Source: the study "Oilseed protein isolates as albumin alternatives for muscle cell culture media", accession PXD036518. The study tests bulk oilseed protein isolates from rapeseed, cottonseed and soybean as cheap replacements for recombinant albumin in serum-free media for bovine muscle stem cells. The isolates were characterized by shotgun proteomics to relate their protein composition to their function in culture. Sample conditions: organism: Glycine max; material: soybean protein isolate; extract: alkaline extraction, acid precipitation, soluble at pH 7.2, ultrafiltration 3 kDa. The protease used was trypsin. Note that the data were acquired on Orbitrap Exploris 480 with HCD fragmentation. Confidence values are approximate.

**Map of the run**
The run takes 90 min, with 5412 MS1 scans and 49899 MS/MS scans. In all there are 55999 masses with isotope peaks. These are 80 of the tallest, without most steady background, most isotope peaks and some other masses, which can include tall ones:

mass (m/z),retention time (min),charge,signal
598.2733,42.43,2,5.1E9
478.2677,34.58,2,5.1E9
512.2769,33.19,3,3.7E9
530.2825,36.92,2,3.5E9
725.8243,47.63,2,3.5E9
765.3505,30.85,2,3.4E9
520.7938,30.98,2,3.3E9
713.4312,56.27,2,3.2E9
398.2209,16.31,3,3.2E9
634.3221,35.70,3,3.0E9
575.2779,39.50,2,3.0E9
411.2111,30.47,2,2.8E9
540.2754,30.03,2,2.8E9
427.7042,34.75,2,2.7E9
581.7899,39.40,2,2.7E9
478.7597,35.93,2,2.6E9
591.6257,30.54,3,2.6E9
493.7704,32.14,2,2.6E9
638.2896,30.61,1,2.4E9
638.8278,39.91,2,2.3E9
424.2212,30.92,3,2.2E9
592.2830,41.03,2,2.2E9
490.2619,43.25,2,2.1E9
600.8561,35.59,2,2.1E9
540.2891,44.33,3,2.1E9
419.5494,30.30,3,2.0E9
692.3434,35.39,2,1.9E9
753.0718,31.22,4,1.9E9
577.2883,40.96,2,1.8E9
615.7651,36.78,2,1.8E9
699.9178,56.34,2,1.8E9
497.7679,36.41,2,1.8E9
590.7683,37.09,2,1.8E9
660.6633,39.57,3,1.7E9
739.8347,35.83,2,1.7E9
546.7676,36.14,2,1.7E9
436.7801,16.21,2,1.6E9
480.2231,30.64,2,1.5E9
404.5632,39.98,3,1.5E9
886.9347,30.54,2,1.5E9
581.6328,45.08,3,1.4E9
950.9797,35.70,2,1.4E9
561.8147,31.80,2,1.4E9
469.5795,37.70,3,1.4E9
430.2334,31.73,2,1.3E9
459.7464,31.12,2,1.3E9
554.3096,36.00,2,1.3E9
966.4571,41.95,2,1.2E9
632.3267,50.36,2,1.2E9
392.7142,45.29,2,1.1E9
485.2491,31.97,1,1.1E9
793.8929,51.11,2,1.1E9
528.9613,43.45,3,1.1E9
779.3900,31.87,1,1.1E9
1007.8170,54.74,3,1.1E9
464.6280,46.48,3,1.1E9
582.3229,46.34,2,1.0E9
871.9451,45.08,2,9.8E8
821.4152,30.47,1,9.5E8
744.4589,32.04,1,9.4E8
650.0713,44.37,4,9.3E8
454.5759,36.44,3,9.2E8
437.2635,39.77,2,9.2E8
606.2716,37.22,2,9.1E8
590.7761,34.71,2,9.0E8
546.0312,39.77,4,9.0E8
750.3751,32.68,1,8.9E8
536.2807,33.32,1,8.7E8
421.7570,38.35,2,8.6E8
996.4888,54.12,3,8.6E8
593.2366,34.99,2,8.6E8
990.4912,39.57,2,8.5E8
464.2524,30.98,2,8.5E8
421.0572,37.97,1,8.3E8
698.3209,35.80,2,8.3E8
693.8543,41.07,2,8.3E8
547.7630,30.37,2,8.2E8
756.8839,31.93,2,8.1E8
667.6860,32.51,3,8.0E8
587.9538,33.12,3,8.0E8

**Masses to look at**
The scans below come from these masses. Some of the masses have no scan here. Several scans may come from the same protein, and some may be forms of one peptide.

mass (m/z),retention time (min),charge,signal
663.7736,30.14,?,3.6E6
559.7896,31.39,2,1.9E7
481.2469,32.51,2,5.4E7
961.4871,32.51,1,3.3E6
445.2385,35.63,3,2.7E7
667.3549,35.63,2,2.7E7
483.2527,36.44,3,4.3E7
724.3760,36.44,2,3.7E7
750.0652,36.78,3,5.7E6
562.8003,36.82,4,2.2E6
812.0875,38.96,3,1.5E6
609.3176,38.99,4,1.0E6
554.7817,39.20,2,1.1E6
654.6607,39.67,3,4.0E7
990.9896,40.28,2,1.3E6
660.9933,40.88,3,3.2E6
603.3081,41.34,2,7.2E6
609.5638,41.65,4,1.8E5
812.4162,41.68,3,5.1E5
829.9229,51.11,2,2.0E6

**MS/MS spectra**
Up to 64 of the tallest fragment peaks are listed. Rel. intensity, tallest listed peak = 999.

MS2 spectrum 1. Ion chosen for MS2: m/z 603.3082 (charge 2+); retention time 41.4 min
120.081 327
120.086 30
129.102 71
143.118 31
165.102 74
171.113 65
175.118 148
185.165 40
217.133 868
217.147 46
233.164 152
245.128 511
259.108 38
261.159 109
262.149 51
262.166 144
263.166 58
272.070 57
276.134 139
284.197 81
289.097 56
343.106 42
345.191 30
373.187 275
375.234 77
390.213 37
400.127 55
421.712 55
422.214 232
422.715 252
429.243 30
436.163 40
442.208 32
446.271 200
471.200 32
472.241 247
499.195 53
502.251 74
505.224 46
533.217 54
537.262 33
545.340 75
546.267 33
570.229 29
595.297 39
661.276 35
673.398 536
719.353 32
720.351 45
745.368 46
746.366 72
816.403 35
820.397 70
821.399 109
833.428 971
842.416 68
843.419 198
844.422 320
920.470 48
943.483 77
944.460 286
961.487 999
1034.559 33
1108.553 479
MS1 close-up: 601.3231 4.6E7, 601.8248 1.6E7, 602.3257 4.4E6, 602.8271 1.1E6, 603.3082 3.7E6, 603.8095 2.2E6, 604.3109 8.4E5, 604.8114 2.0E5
Match: PFQC[Carbamidomethyl]AGVALSR
Certainty: secure, 99%
Protein: Glycinin G1 (GY1, P04776) (or a close relative)
Fragment ions:
| m/z | ion |
|---|---|
| 120.081 | imm(F) |
| 143.118 | internal VA-CO |
| 171.113 | internal VA |
| 175.118 | y1 |
| 217.133 | a2 |
| 245.128 | b2 |
| 262.149 | y2 |
| 276.134 | internal FQ |
| 284.197 | internal VAL |
| 289.097 | internal QC[Carbamidomethyl] |
| 345.191 | a3 |
| 373.187 | b3 |
| 375.234 | y3 |
| 429.243 | y4-NH3 |
| 436.163 | internal FQC[Carbamidomethyl] |
| 446.271 | y4 |
| 472.241 | y9-H2O 2+ |
| 505.224 | a4 |
| 533.217 | b4 |
| 545.340 | y5 |
| 546.267 | y10-NH3 2+ |
| 661.276 | b6 |
| 673.398 | y7 |
| 816.403 | y8-NH3 |
| 833.428 | y8 |
| 943.483 | y9-H2O |
| 944.460 | b9 |
| 961.487 | y9 |
| 1108.553 | y10 |

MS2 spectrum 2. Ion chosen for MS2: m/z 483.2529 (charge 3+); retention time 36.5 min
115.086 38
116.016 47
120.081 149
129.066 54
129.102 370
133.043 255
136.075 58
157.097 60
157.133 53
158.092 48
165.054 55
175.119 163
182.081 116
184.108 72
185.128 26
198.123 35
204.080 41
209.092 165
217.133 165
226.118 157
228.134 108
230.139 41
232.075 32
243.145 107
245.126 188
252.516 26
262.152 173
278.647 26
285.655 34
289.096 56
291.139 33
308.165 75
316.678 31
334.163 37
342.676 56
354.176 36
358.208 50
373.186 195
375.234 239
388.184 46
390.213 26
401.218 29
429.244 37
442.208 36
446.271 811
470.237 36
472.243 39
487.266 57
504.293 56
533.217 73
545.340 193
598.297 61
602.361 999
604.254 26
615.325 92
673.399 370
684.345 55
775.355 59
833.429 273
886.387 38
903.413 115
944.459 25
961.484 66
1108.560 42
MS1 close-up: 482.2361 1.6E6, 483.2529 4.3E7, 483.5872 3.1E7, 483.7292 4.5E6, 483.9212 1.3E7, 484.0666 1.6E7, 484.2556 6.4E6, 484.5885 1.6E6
Against scan 1, the neutral mass is about 242.14 Da heavier. The peaks in common include that scan's y2, y3, y4, y5, y7, y8, y9 and y10. Moved by the same mass: scan 1's b2 to 487.266 (b4 here), b3 to 615.325 (b5 here), b4 to 775.355 (b6 here), b6 to 903.413 (b8 here).
Match: NKPFQC[Carbamidomethyl]AGVALSR
Certainty: secure, 98%
Protein: Glycinin G1 (GY1, P04776) (or a close relative)
Fragment ions:
| m/z | ion |
|---|---|
| 120.081 | imm(F) |
| 129.066 | internal AG |
| 129.102 | internal GV-CO |
| 133.043 | imm(C(cam)) |
| 157.097 | internal GV |
| 157.133 | internal AL-CO |
| 158.092 | y1-NH3 |
| 175.119 | y1 |
| 185.128 | internal AL |
| 204.080 | internal C[Carbamidomethyl]A-CO |
| 226.118 | b2-NH3 |
| 228.134 | internal AGV |
| 232.075 | internal C[Carbamidomethyl]A |
| 243.145 | b2 |
| 245.126 | y2-NH3 |
| 262.152 | y2 |
| 289.096 | internal QC[Carbamidomethyl] |
| 308.165 | b5 2+ |
| 358.208 | y3-NH3 |
| 373.186 | internal PFQ |
| 375.234 | y3 |
| 388.184 | b6 2+ |
| 429.244 | y4-NH3 |
| 446.271 | y4 |
| 470.237 | b4-NH3 |
| 472.243 | y9-H2O 2+ |
| 487.266 | b4 |
| 533.217 | internal PFQC[Carbamidomethyl] |
| 545.340 | y5 |
| 598.297 | b5-NH3 |
| 602.361 | y6 |
| 604.254 | internal PFQC[Carbamidomethyl]A |
| 615.325 | b5 |
| 673.399 | y7 |
| 775.355 | b6 |
| 833.429 | y8 |
| 886.387 | b8-NH3 |
| 903.413 | b8 |
| 944.459 | y9-NH3 |
| 961.484 | y9 |
| 1108.560 | y10 |

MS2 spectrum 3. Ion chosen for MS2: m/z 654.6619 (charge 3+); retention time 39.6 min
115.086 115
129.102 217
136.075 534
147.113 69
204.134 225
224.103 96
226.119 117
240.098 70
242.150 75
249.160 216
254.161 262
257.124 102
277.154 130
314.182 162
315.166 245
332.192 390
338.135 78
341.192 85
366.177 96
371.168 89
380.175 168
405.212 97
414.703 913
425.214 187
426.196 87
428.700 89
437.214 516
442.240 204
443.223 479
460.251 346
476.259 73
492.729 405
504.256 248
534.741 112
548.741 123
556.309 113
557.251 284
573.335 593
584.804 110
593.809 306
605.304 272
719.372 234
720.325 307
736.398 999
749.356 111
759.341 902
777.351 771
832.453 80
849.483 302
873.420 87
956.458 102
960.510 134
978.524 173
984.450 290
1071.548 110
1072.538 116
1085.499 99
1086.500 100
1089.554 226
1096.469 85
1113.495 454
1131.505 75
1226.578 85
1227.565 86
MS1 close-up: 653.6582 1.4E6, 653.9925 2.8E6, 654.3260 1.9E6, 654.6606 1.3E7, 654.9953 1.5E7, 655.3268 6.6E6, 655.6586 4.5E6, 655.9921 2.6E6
Match: unassigned

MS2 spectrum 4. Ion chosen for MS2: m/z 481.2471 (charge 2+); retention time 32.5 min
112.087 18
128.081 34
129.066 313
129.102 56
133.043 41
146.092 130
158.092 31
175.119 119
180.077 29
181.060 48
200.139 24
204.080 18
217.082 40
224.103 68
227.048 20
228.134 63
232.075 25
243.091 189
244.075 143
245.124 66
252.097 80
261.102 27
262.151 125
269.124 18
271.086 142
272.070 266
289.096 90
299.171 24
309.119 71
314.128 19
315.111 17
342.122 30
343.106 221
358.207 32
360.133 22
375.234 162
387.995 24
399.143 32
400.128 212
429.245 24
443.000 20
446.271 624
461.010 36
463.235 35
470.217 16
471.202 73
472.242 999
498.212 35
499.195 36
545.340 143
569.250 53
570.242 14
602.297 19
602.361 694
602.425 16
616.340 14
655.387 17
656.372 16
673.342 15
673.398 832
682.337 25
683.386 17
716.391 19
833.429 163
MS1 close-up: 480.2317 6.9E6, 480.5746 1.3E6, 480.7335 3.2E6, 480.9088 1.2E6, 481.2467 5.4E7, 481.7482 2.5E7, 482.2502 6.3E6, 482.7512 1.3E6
Compared with scan 1, this peptide measures about 244.12 Da lighter. Recurring here: that scan's y1, y2, y3, y4, y5, y7 and y8. Shifted by that mass: that scan's b4 to 289.096 (b2 here).
Match: QC[Carbamidomethyl]AGVALSR
Certainty: secure, 99%
Protein: Glycinin G1 (GY1, P04776) (or a close relative)
Fragment ions:
| m/z | ion |
|---|---|
| 112.087 | imm(R-NH3) |
| 129.066 | internal AG |
| 133.043 | imm(C(cam)) |
| 158.092 | y1-NH3 |
| 175.119 | y1 |
| 204.080 | internal C[Carbamidomethyl]A-CO |
| 228.134 | internal AGV |
| 232.075 | internal C[Carbamidomethyl]A |
| 245.124 | y2-NH3 |
| 261.102 | a2 |
| 262.151 | y2 |
| 271.086 | b2-H2O |
| 272.070 | b2-NH3 |
| 289.096 | b2 |
| 299.171 | internal AGVA |
| 342.122 | b3-H2O |
| 343.106 | b3-NH3 |
| 358.207 | y3-NH3 |
| 360.133 | b3 |
| 375.234 | y3 |
| 399.143 | b4-H2O |
| 400.128 | b4-NH3 |
| 429.245 | y4-NH3 |
| 446.271 | y4 |
| 472.242 | p-H2O 2+ |
| 498.212 | b5-H2O |
| 499.195 | b5-NH3 |
| 545.340 | y5 |
| 569.250 | b6-H2O |
| 602.361 | y6 |
| 655.387 | y7-H2O |
| 656.372 | y7-NH3 |
| 673.398 | y7 |
| 682.337 | b7-H2O |
| 833.429 | y8 |

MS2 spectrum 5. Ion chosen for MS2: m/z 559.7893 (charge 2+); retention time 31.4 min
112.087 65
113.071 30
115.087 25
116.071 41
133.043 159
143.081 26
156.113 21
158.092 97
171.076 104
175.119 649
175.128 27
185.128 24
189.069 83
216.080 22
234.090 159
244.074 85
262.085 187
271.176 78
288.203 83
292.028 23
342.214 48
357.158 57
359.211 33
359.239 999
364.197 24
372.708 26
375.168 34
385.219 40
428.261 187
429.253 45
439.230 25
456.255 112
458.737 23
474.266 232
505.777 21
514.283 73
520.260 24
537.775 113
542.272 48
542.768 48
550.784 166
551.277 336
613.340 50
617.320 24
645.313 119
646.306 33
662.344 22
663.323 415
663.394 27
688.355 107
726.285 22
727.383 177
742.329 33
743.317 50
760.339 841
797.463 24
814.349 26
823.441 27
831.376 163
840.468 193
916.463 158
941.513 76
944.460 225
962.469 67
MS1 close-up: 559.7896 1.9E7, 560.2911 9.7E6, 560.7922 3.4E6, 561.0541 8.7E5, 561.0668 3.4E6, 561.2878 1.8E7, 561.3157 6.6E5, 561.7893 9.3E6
Match: C[Carbamidomethyl]TLNRN[Deamidated]ALR
Certainty: secure, 99%
Protein: Glycinin G1 (GY1, P04776) (or a close relative)
Fragment ions:
| m/z | ion |
|---|---|
| 112.087 | imm(R-NH3) |
| 133.043 | a1 |
| 158.092 | y1-NH3 |
| 175.119 | y1 |
| 185.128 | internal AL |
| 234.090 | a2 |
| 244.074 | b2-H2O |
| 262.085 | b2 |
| 271.176 | y2-NH3 |
| 288.203 | y2 |
| 342.214 | y3-NH3 |
| 357.158 | b3-H2O |
| 359.239 | y3 |
| 364.197 | y6-NH3 2+ |
| 372.708 | y6 2+ |
| 375.168 | b3 |
| 429.253 | y7 2+ |
| 456.255 | y4-H2O |
| 474.266 | y4 |
| 550.784 | p-H2O 2+ |
| 551.277 | p-NH3 2+ |
| 613.340 | y5-NH3 |
| 617.320 | a5 |
| 645.313 | b5 |
| 727.383 | y6-NH3 |
| 742.329 | b6-H2O |
| 743.317 | b6-NH3 |
| 760.339 | b6 |
| 814.349 | b7-NH3 |
| 831.376 | b7 |
| 840.468 | y7-NH3 |
| 916.463 | a8 |
| 941.513 | y8-NH3 |
| 944.460 | b8 |

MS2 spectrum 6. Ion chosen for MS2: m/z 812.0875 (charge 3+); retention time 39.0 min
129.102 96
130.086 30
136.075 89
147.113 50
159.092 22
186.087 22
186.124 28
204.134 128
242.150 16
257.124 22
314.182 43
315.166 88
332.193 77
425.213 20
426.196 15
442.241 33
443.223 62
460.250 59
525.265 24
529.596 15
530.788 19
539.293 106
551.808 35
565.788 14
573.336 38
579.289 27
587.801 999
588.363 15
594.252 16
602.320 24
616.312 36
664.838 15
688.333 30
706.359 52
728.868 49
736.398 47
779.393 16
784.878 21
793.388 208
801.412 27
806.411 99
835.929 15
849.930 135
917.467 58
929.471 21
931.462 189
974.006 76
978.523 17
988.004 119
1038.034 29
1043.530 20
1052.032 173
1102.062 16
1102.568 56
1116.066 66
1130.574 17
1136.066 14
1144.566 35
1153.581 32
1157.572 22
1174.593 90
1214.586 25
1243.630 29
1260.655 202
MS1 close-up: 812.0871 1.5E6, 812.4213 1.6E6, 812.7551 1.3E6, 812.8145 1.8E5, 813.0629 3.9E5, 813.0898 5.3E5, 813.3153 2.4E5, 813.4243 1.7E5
Match: NALRRPSYTN[Deamidated]GPQEIYIQQGK
Certainty: probable, 85%
Protein: Glycinin G1 (GY1, P04776)
Fragment ions:
| m/z | ion |
|---|---|
| 129.102 | y1-H2O |
| 130.086 | y1-NH3 |
| 136.075 | imm(Y) |
| 147.113 | y1 |
| 186.087 | b2 |
| 186.124 | y2-H2O |
| 204.134 | y2 |
| 242.150 | internal IQ |
| 257.124 | internal QQ |
| 314.182 | y3-H2O |
| 315.166 | y3-NH3 |
| 332.193 | y3 |
| 442.241 | y4-H2O |
| 443.223 | y4-NH3 |
| 460.250 | y4 |
| 573.336 | y5 |
| 579.289 | b10-NH3 2+ |
| 587.801 | b10 2+ |
| 602.320 | y10 2+ |
| 616.312 | b11 2+ |
| 664.838 | b12 2+ |
| 728.868 | b13 2+ |
| 736.398 | y6 |
| 784.878 | b14-NH3 2+ |
| 793.388 | b14 2+ |
| 806.411 | p-NH3 3+ |
| 849.930 | b15 2+ |
| 931.462 | b16 2+ |
| 978.523 | y8 |
| 988.004 | b17 2+ |
| 1052.032 | b18 2+ |
| 1116.066 | b19 2+ |
| 1136.066 | b20-NH3 2+ |
| 1144.566 | b20 2+ |
| 1157.572 | b10-NH3 |
| 1174.593 | b10 |
| 1214.586 | b11-NH3 |
| 1243.630 | y11-NH3 |
| 1260.655 | y11 |

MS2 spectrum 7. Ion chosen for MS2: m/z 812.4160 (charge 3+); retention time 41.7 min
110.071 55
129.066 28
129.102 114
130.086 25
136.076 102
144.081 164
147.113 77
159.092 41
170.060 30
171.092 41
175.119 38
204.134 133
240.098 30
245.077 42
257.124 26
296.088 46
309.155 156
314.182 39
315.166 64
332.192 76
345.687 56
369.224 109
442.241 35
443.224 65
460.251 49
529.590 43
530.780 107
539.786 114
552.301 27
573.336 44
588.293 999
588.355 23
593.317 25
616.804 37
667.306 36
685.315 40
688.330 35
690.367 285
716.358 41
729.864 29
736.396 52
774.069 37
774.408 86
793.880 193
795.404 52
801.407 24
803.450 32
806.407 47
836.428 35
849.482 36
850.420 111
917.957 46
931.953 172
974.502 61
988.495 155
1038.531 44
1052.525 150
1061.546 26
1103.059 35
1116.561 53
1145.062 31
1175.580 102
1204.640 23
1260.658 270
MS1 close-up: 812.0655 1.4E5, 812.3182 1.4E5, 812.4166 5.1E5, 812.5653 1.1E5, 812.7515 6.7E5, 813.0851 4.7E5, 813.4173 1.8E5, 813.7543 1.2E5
Relative to scan 6, the neutral mass is about 0.99 Da heavier. Shared peaks include that scan's y1, y2, y3, y4, y5, y6 and y11. Moved by the same mass, divided by the ion's charge: scan 6's b10 to 1175.580, b10 2+ to 588.293, b11 2+ to 616.804, b14 2+ to 793.880, b15 2+ to 850.420.
Match: N[Deamidated]ALRRPSYTN[Deamidated]GPQEIYIQQGK
Certainty: probable, 90%
Protein: Glycinin G1 (GY1, P04776)
Fragment ions:
| m/z | ion |
|---|---|
| 129.102 | y1-H2O |
| 130.086 | y1-NH3 |
| 136.076 | imm(Y) |
| 147.113 | y1 |
| 204.134 | y2 |
| 257.124 | internal QQ |
| 314.182 | y3-H2O |
| 315.166 | y3-NH3 |
| 332.192 | y3 |
| 442.241 | y4-H2O |
| 443.224 | y4-NH3 |
| 460.251 | y4 |
| 530.780 | b9 2+ |
| 573.336 | y5 |
| 588.293 | b10 2+ |
| 593.317 | y10-H2O 2+ |
| 616.804 | b11 2+ |
| 729.864 | y13-H2O 2+ |
| 736.396 | y6 |
| 774.069 | y20 3+ |
| 774.408 | y20 3+ isotope |
| 793.880 | b14 2+ |
| 806.407 | p-H2O 3+ |
| 849.482 | y7 |
| 850.420 | b15 2+ |
| 931.953 | b16 2+ |
| 988.495 | b17 2+ |
| 1052.525 | b18 2+ |
| 1116.561 | b19 2+ |
| 1145.062 | b20 2+ |
| 1175.580 | b10 |
| 1260.658 | y11 |

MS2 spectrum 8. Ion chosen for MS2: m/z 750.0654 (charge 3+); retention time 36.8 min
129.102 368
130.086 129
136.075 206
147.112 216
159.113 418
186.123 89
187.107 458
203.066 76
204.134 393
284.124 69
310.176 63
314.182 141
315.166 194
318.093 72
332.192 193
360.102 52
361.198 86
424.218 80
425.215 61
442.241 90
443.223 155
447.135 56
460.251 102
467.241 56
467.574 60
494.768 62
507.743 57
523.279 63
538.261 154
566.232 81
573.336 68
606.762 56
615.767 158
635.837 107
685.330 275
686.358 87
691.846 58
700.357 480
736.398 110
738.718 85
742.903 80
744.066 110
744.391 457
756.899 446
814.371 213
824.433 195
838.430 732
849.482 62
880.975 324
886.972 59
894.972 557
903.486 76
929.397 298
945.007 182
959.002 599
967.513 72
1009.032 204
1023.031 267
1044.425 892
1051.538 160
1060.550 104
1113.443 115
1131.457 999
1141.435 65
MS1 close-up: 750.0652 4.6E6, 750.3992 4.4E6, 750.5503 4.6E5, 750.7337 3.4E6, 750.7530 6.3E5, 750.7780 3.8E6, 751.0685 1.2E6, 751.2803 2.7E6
Against scan 6, the neutral mass is about 186.07 Da lighter. Recurring here: that scan's y1, y2, y3, y4, y5 and y6. Shifted by that mass, divided by the ion's charge: scan 6's b10 2+ to 494.768 (b8 2+ here), b11 2+ to 523.279 (b9 2+ here), b13 2+ to 635.837 (b11 2+ here), b14 2+ to 700.357 (b12 2+ here), b15 2+ to 756.899 (b13 2+ here).
Match: LRRPSYTNGPQEIYIQQGK
Certainty: secure, 99%
Protein: Glycinin G1 (GY1, P04776)
Fragment ions:
| m/z | ion |
|---|---|
| 129.102 | y1-H2O |
| 130.086 | y1-NH3 |
| 136.075 | imm(Y) |
| 147.112 | y1 |
| 186.123 | y2-H2O |
| 187.107 | y2-NH3 |
| 204.134 | y2 |
| 314.182 | y3-H2O |
| 315.166 | y3-NH3 |
| 332.192 | y3 |
| 442.241 | y4-H2O |
| 443.223 | y4-NH3 |
| 460.251 | y4 |
| 494.768 | b8 2+ |
| 523.279 | b9 2+ |
| 573.336 | y5 |
| 635.837 | b11 2+ |
| 691.846 | b12-NH3 2+ |
| 700.357 | b12 2+ |
| 736.398 | y6 |
| 744.066 | p-H2O 3+ |
| 744.391 | p-NH3 3+ |
| 756.899 | b13 2+ |
| 838.430 | b14 2+ |
| 849.482 | y7 |
| 894.972 | b15 2+ |
| 959.002 | b16 2+ |
| 1023.031 | b17 2+ |
| 1051.538 | b18 2+ |

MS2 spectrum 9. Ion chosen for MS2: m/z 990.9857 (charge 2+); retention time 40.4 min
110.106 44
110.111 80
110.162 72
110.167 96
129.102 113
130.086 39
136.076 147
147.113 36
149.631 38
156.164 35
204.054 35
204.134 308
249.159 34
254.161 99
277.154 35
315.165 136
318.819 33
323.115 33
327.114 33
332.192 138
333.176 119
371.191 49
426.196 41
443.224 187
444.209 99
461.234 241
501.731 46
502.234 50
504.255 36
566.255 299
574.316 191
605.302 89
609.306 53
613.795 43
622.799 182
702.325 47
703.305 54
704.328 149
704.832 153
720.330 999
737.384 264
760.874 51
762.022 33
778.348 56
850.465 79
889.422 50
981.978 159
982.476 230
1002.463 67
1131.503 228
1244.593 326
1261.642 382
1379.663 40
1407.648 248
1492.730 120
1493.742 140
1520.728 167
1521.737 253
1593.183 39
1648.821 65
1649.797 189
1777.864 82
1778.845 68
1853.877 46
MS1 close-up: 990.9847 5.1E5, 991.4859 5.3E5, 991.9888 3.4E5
Compared with scan 6, this peptide measures about 453.28 Da lighter. Shared peaks include scan 6's y1 and y2. Moved by the same mass, divided by the ion's charge: that scan's b19 2+ to 889.422 (b15 2+ here).
Match: RPSYTN[Deamidated]GPQEIYIQQ[Deamidated]GK
Certainty: favoured, 80%
Also possible: RPSYTN[Deamidated]GPQEIYIQ[Deamidated]QGK (outside chance, 15%)
Protein: Glycinin G1 (GY1, P04776)
Fragment ions for the leading candidate:
| m/z | ion |
|---|---|
| 129.102 | y1-H2O |
| 130.086 | y1-NH3 |
| 136.076 | imm(Y) |
| 147.113 | y1 |
| 204.134 | y2 |
| 249.159 | internal IY-CO |
| 254.161 | b2 |
| 277.154 | internal IY |
| 315.165 | y3-H2O |
| 333.176 | y3 |
| 371.191 | internal QEI |
| 443.224 | y4-H2O |
| 444.209 | y4-NH3 |
| 461.234 | y4 |
| 501.731 | b9 2+ |
| 502.234 | b9 2+ isotope |
| 504.255 | b4 |
| 566.255 | b10 2+ |
| 574.316 | y5 |
| 605.302 | b5 |
| 613.795 | b11-H2O 2+ |
| 622.799 | b11 2+ |
| 702.325 | b6-H2O |
| 703.305 | b6-NH3 |
| 704.328 | b12 2+ |
| 704.832 | b12 2+ isotope |
| 720.330 | b6 |
| 737.384 | y6 |
| 760.874 | b13 2+ |
| 850.465 | y7 |
| 889.422 | b15 2+ |
| 981.978 | p-H2O 2+ |
| 982.476 | p-NH3 2+ |
| 1002.463 | b9 |
| 1131.503 | b10 |
| 1244.593 | b11 |
| 1261.642 | y11 |
| 1379.663 | a12 |
| 1407.648 | b12 |
| 1492.730 | a13 |
| 1493.742 | a13 isotope |
| 1520.728 | b13 |
| 1521.737 | b13 isotope |

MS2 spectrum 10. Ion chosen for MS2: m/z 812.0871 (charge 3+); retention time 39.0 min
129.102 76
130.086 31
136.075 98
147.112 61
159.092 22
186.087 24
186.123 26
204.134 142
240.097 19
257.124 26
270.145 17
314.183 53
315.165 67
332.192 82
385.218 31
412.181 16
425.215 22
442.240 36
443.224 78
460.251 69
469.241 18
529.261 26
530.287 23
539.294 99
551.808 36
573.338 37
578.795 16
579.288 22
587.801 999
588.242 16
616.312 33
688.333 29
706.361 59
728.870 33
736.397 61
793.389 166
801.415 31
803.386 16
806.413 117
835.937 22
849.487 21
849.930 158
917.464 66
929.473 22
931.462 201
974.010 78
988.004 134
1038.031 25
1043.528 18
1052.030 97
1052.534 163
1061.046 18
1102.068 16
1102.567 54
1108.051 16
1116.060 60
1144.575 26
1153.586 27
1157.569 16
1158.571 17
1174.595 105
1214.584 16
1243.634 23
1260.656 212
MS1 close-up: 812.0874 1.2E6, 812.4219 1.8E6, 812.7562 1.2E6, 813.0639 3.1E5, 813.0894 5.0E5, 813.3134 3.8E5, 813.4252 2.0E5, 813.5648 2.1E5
Same precursor as scan 6 and at about the same time. Recurring here: scan 6's b20 2+, y1, y2, y3, y4, y5, y6 and y11.
Match: NALRRPSYTN[Deamidated]GPQEIYIQQGK
Certainty: secure, 98%
Protein: Glycinin G1 (GY1, P04776)
Fragment ions:
| m/z | ion |
|---|---|
| 129.102 | y1-H2O |
| 130.086 | y1-NH3 |
| 136.075 | imm(Y) |
| 147.112 | y1 |
| 186.087 | b2 |
| 186.123 | y2-H2O |
| 204.134 | y2 |
| 257.124 | internal QQ |
| 314.183 | y3-H2O |
| 315.165 | y3-NH3 |
| 332.192 | y3 |
| 412.181 | internal GPQE |
| 442.240 | y4-H2O |
| 443.224 | y4-NH3 |
| 460.251 | y4 |
| 530.287 | b9 2+ |
| 573.338 | y5 |
| 578.795 | b10-H2O 2+ |
| 579.288 | b10-NH3 2+ |
| 587.801 | b10 2+ |
| 616.312 | b11 2+ |
| 728.870 | b13 2+ |
| 736.397 | y6 |
| 793.389 | b14 2+ |
| 806.413 | p-NH3 3+ |
| 849.487 | y7 |
| 849.930 | b15 2+ |
| 931.462 | b16 2+ |
| 988.004 | b17 2+ |
| 1043.528 | b18-NH3 2+ |
| 1052.030 | b18 2+ |
| 1052.534 | b18 2+ isotope |
| 1116.060 | b19 2+ |
| 1144.575 | b20 2+ |
| 1157.569 | b10-NH3 |
| 1158.571 | b10-NH3 isotope |
| 1174.595 | b10 |
| 1214.584 | b11-NH3 |
| 1243.634 | y11-NH3 |
| 1260.656 | y11 |

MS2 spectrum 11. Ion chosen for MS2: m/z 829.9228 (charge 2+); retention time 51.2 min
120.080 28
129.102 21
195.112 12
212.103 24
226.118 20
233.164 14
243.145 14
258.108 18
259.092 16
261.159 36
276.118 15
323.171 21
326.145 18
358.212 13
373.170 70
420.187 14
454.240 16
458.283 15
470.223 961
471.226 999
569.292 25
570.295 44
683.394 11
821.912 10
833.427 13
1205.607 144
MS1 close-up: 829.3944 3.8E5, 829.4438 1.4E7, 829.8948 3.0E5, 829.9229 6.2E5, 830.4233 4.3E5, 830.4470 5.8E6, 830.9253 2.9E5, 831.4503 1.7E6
Match: PNNKPFQC[Carbamidomethyl]AGVALSR
Certainty: probable, 85%
Protein: Glycinin G1 (GY1, P04776) (or a close relative)
Fragment ions:
| m/z | ion |
|---|---|
| 120.080 | imm(F) |
| 212.103 | b2 |
| 326.145 | b3 |
| 454.240 | b4 |
| 833.427 | y8 |
| 1205.607 | y11 |

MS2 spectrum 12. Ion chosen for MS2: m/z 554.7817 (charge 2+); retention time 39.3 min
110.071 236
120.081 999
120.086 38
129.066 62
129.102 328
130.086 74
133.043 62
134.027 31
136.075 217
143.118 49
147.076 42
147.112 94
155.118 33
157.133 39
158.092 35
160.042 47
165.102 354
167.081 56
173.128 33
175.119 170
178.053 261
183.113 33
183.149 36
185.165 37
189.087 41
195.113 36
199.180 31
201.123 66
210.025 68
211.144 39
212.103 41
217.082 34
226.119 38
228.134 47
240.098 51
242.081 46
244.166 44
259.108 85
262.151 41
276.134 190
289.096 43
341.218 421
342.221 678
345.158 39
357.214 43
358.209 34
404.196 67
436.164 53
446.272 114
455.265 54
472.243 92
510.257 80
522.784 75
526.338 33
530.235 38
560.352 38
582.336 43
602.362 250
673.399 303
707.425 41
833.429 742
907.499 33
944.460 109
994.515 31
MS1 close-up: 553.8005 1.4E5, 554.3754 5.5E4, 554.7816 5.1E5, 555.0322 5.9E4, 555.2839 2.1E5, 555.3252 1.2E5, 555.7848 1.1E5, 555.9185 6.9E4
Relative to scan 1, the neutral mass is about 97.05 Da lighter. The peaks in common include scan 1's y1, y2, y4, y7 and y8. Shifted by that mass: scan 1's b3 to 276.134 (b2 here), b4 to 436.164 (b3 here).
Match: FQC[Carbamidomethyl]AGVALSR
Certainty: secure, 99%
Protein: Glycinin G1 (GY1, P04776) (or a close relative)
Fragment ions:
| m/z | ion |
|---|---|
| 120.081 | imm(F) |
| 129.066 | internal AG |
| 133.043 | imm(C(cam)) |
| 158.092 | y1-NH3 |
| 173.128 | internal LS-CO |
| 175.119 | y1 |
| 183.113 | internal LS-H2O |
| 201.123 | internal LS |
| 228.134 | internal AGV |
| 259.108 | b2-NH3 |
| 262.151 | y2 |
| 276.134 | b2 |
| 289.096 | internal QC[Carbamidomethyl] |
| 341.218 | internal GVAL |
| 358.209 | y3-NH3 |
| 436.164 | b3 |
| 446.272 | y4 |
| 472.243 | y9-H2O 2+ |
| 602.362 | y6 |
| 673.399 | y7 |
| 833.429 | y8 |
| 944.460 | y9-NH3 |

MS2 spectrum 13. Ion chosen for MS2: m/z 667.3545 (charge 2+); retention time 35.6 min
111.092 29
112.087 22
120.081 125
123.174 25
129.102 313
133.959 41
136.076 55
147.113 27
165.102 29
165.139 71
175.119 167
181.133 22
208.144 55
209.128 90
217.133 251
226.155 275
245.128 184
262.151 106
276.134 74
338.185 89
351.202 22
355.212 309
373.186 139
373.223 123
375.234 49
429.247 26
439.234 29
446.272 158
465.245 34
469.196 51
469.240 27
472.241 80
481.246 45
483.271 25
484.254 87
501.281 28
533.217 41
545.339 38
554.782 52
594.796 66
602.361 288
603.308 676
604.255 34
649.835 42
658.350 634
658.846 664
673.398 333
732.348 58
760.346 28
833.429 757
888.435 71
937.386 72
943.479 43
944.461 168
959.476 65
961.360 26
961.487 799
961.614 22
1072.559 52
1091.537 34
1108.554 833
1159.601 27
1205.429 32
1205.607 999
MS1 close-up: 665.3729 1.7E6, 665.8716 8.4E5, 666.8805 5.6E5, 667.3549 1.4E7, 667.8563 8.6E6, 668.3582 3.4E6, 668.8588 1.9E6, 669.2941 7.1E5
Against scan 2, this peptide measures about 114.04 Da lighter. The peaks in common include scan 2's y3, y4, y5, y6, y7, y8, y9 and y10. Moved by the same mass: scan 2's b4 to 373.223 (b3 here), b5 to 501.281 (b4 here).
Match: KPFQC[Carbamidomethyl]AGVALSR
Certainty: secure, 99%
Protein: Glycinin G1 (GY1, P04776) (or a close relative)
Fragment ions:
| m/z | ion |
|---|---|
| 112.087 | imm(R-NH3) |
| 120.081 | imm(F) |
| 175.119 | y1 |
| 208.144 | b2-H2O |
| 209.128 | b2-NH3 |
| 226.155 | b2 |
| 245.128 | y2-NH3 |
| 262.151 | y2 |
| 276.134 | internal FQ |
| 355.212 | b3-H2O |
| 373.186 | internal PFQ |
| 373.223 | b3 |
| 375.234 | y3 |
| 429.247 | y4-NH3 |
| 446.272 | y4 |
| 472.241 | y9-H2O 2+ |
| 481.246 | y9 2+ |
| 483.271 | b4-H2O |
| 484.254 | b4-NH3 |
| 501.281 | b4 |
| 533.217 | internal PFQC[Carbamidomethyl] |
| 545.339 | y5 |
| 554.782 | y10 2+ |
| 594.796 | y11-NH3 2+ |
| 602.361 | y6 |
| 603.308 | y11 2+ |
| 604.255 | internal PFQC[Carbamidomethyl]A |
| 658.350 | p-H2O 2+ |
| 658.846 | p-NH3 2+ |
| 673.398 | y7 |
| 732.348 | b6 |
| 833.429 | y8 |
| 888.435 | b8 |
| 943.479 | y9-H2O |
| 944.461 | y9-NH3 |
| 959.476 | b9 |
| 961.487 | y9 |
| 1072.559 | b10 |
| 1091.537 | y10-NH3 |
| 1108.554 | y10 |
| 1159.601 | b11 |
| 1205.607 | y11 |

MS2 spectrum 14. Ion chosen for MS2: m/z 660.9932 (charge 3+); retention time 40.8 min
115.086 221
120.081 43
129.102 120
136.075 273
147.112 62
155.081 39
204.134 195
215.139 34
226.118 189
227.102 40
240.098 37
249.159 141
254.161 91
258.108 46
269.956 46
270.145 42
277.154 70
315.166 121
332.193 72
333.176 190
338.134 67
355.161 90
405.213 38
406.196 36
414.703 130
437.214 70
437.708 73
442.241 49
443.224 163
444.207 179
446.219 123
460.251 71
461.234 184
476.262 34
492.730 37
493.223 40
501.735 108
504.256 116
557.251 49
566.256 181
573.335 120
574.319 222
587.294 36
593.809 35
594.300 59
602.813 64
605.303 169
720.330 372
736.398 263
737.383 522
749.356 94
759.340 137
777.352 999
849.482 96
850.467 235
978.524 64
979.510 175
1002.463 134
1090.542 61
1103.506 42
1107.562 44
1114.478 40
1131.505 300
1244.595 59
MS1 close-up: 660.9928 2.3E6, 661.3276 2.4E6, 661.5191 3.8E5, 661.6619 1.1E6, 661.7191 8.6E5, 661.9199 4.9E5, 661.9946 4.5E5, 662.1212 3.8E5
Match: RPSYTN[Deamidated]GPQEIYIQQ[Deamidated]GK
Certainty: favoured, 70%
Also possible: RPSYTN[Deamidated]GPQEIYIQ[Deamidated]QGK (outside chance, 30%)
Protein: Glycinin G1 (GY1, P04776)
Fragment ions for the leading candidate:
| m/z | ion |
|---|---|
| 129.102 | y1-H2O |
| 136.075 | imm(Y) |
| 147.112 | y1 |
| 155.081 | internal GP |
| 204.134 | y2 |
| 226.118 | internal PQ |
| 240.098 | internal QE-H2O |
| 249.159 | internal IY-CO |
| 254.161 | b2 |
| 258.108 | internal QE |
| 277.154 | internal IY |
| 315.166 | y3-H2O |
| 333.176 | y3 |
| 355.161 | internal PQE |
| 405.213 | internal YIQ |
| 406.196 | internal EIY |
| 437.708 | b8 2+ |
| 443.224 | y4-H2O |
| 444.207 | y4-NH3 |
| 461.234 | y4 |
| 476.262 | a4 |
| 492.730 | b9-H2O 2+ |
| 493.223 | b9-NH3 2+ |
| 501.735 | b9 2+ |
| 504.256 | b4 |
| 557.251 | b10-H2O 2+ |
| 566.256 | b10 2+ |
| 574.319 | y5 |
| 587.294 | b5-H2O |
| 593.809 | y10-H2O 2+ |
| 594.300 | y10-NH3 2+ |
| 602.813 | y10 2+ |
| 605.303 | b5 |
| 720.330 | b6 |
| 737.383 | y6 |
| 749.356 | a7 |
| 759.340 | b7-H2O |
| 777.352 | b7 |
| 850.467 | y7 |
| 979.510 | y8 |
| 1002.463 | b9 |
| 1090.542 | y9-NH3 |
| 1103.506 | a10 |
| 1107.562 | y9 |
| 1114.478 | b10-NH3 |
| 1131.505 | b10 |
| 1244.595 | b11 |

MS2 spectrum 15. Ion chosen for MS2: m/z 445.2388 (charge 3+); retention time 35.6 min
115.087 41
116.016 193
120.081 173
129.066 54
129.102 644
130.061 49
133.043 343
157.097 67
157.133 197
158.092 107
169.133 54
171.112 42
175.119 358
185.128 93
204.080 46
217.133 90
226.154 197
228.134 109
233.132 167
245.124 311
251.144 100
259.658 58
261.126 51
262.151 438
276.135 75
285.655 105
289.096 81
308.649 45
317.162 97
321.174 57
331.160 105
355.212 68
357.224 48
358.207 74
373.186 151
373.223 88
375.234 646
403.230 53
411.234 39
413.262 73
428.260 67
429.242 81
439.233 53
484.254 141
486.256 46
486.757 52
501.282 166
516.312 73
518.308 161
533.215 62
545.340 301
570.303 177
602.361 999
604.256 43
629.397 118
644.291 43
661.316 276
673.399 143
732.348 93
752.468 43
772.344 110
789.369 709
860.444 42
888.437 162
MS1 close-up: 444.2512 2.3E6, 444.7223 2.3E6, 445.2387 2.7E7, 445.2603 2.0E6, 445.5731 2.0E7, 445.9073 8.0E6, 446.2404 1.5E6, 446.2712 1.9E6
The same neutral mass as scan 13, in a different charge state and at about the same time. Recurring here: scan 13's b6, b8, y1, y2, y3, y5, y6 and y7.
Match: KPFQC[Carbamidomethyl]AGVALSR
Certainty: secure, 99%
Protein: Glycinin G1 (GY1, P04776) (or a close relative)
Fragment ions:
| m/z | ion |
|---|---|
| 120.081 | imm(F) |
| 129.066 | internal AG |
| 129.102 | internal GV-CO |
| 133.043 | imm(C(cam)) |
| 157.097 | internal GV |
| 157.133 | internal AL-CO |
| 158.092 | y1-NH3 |
| 171.112 | internal VA |
| 175.119 | y1 |
| 185.128 | internal AL |
| 226.154 | b2 |
| 228.134 | internal AGV |
| 245.124 | y2-NH3 |
| 251.144 | b4 2+ |
| 262.151 | y2 |
| 276.135 | internal FQ |
| 289.096 | internal QC[Carbamidomethyl] |
| 331.160 | b5 2+ |
| 355.212 | b3-H2O |
| 357.224 | y3-H2O |
| 358.207 | y3-NH3 |
| 373.186 | internal PFQ |
| 373.223 | b3 |
| 375.234 | y3 |
| 428.260 | y4-H2O |
| 429.242 | y4-NH3 |
| 439.233 | p-H2O 3+ |
| 484.254 | b4-NH3 |
| 501.282 | b4 |
| 533.215 | internal PFQC[Carbamidomethyl] |
| 545.340 | y5 |
| 602.361 | y6 |
| 604.256 | internal PFQC[Carbamidomethyl]A |
| 644.291 | b5-NH3 |
| 661.316 | b5 |
| 673.399 | y7 |
| 732.348 | b6 |
| 772.344 | b7-NH3 |
| 789.369 | b7 |
| 860.444 | a8 |
| 888.437 | b8 |

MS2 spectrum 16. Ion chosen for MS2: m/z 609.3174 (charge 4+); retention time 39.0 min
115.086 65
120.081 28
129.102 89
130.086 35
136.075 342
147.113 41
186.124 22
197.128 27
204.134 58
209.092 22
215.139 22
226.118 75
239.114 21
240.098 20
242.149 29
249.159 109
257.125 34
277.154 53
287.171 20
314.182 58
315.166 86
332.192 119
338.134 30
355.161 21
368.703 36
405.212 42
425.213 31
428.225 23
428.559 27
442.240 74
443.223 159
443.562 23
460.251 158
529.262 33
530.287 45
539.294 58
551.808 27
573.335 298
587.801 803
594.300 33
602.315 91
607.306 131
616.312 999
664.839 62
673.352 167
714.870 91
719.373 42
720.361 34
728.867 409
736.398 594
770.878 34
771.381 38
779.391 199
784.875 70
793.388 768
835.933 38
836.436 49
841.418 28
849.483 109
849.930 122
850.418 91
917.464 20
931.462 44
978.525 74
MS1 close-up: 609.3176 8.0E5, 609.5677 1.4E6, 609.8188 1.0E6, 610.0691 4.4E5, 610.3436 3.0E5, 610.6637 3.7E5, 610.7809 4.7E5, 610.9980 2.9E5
Same neutral mass as scan 6, in a different charge state and at about the same time. Shared peaks include scan 6's b16 2+, y1, y2, y3, y4, y5, y6 and y8.
Match: NALRRPSYTN[Deamidated]GPQEIYIQQGK
Certainty: probable, 95%
Protein: Glycinin G1 (GY1, P04776)
Fragment ions:
| m/z | ion |
|---|---|
| 129.102 | y1-H2O |
| 130.086 | y1-NH3 |
| 136.075 | imm(Y) |
| 147.113 | y1 |
| 186.124 | y2-H2O |
| 204.134 | y2 |
| 226.118 | internal PQ |
| 242.149 | internal IQ |
| 249.159 | internal IY-CO |
| 257.125 | internal QQ |
| 277.154 | internal IY |
| 287.171 | y5 2+ |
| 314.182 | y3-H2O |
| 315.166 | y3-NH3 |
| 332.192 | y3 |
| 355.161 | internal PQE |
| 368.703 | y6 2+ |
| 405.212 | internal YIQ |
| 442.240 | y4-H2O |
| 443.223 | y4-NH3 |
| 443.562 | b12 3+ |
| 460.251 | y4 |
| 529.262 | b14 3+ |
| 530.287 | b9 2+ |
| 573.335 | y5 |
| 587.801 | b10 2+ |
| 607.306 | b11-H2O 2+ |
| 616.312 | b11 2+ |
| 664.839 | b12 2+ |
| 719.373 | y6-NH3 |
| 720.361 | b13-NH3 2+ |
| 728.867 | b13 2+ |
| 736.398 | y6 |
| 784.875 | b14-NH3 2+ |
| 793.388 | b14 2+ |
| 841.418 | b15-NH3 2+ |
| 849.483 | y7 |
| 849.930 | b15 2+ |
| 931.462 | b16 2+ |
| 978.525 | y8 |

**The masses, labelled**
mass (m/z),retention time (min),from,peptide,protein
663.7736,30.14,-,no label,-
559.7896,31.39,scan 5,C[Carbamidomethyl]TLNRN[Deamidated]ALR,GY1 (or a close relative)
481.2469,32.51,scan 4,QC[Carbamidomethyl]AGVALSR,GY1 (or a close relative)
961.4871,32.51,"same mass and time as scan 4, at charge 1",QC[Carbamidomethyl]AGVALSR,GY1 (or a close relative)
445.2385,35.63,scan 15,KPFQC[Carbamidomethyl]AGVALSR,GY1 (or a close relative)
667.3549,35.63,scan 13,KPFQC[Carbamidomethyl]AGVALSR,GY1 (or a close relative)
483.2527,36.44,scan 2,NKPFQC[Carbamidomethyl]AGVALSR,GY1 (or a close relative)
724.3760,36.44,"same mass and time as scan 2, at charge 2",NKPFQC[Carbamidomethyl]AGVALSR,GY1 (or a close relative)
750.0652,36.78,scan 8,LRRPSYTNGPQEIYIQQGK,GY1
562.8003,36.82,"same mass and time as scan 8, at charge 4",LRRPSYTNGPQEIYIQQGK,GY1
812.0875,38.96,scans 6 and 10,NALRRPSYTN[Deamidated]GPQEIYIQQGK,GY1
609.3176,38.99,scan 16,NALRRPSYTN[Deamidated]GPQEIYIQQGK,GY1
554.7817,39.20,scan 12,FQC[Carbamidomethyl]AGVALSR,GY1 (or a close relative)
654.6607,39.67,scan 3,no label,-
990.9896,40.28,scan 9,RPSYTN[Deamidated]GPQEIYIQQ[Deamidated]GK (site uncertain),GY1
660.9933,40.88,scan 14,RPSYTN[Deamidated]GPQEIYIQQ[Deamidated]GK (site uncertain),GY1
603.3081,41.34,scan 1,PFQC[Carbamidomethyl]AGVALSR,GY1 (or a close relative)
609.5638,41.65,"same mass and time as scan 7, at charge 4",N[Deamidated]ALRRPSYTN[Deamidated]GPQEIYIQQGK,GY1
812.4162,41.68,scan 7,N[Deamidated]ALRRPSYTN[Deamidated]GPQEIYIQQGK,GY1
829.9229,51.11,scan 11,PNNKPFQC[Carbamidomethyl]AGVALSR,GY1 (or a close relative)

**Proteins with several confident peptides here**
- Scans 1, 2, 4, 5, 6, 7, 8, 9, 10, 11, 12, 13, 14, 15 and 16: 10 peptides of Glycinin G1 (GY1, P04776). These scans cover residues 57-97 of its 495 residues. 7 of the peptides could also come from a close relative.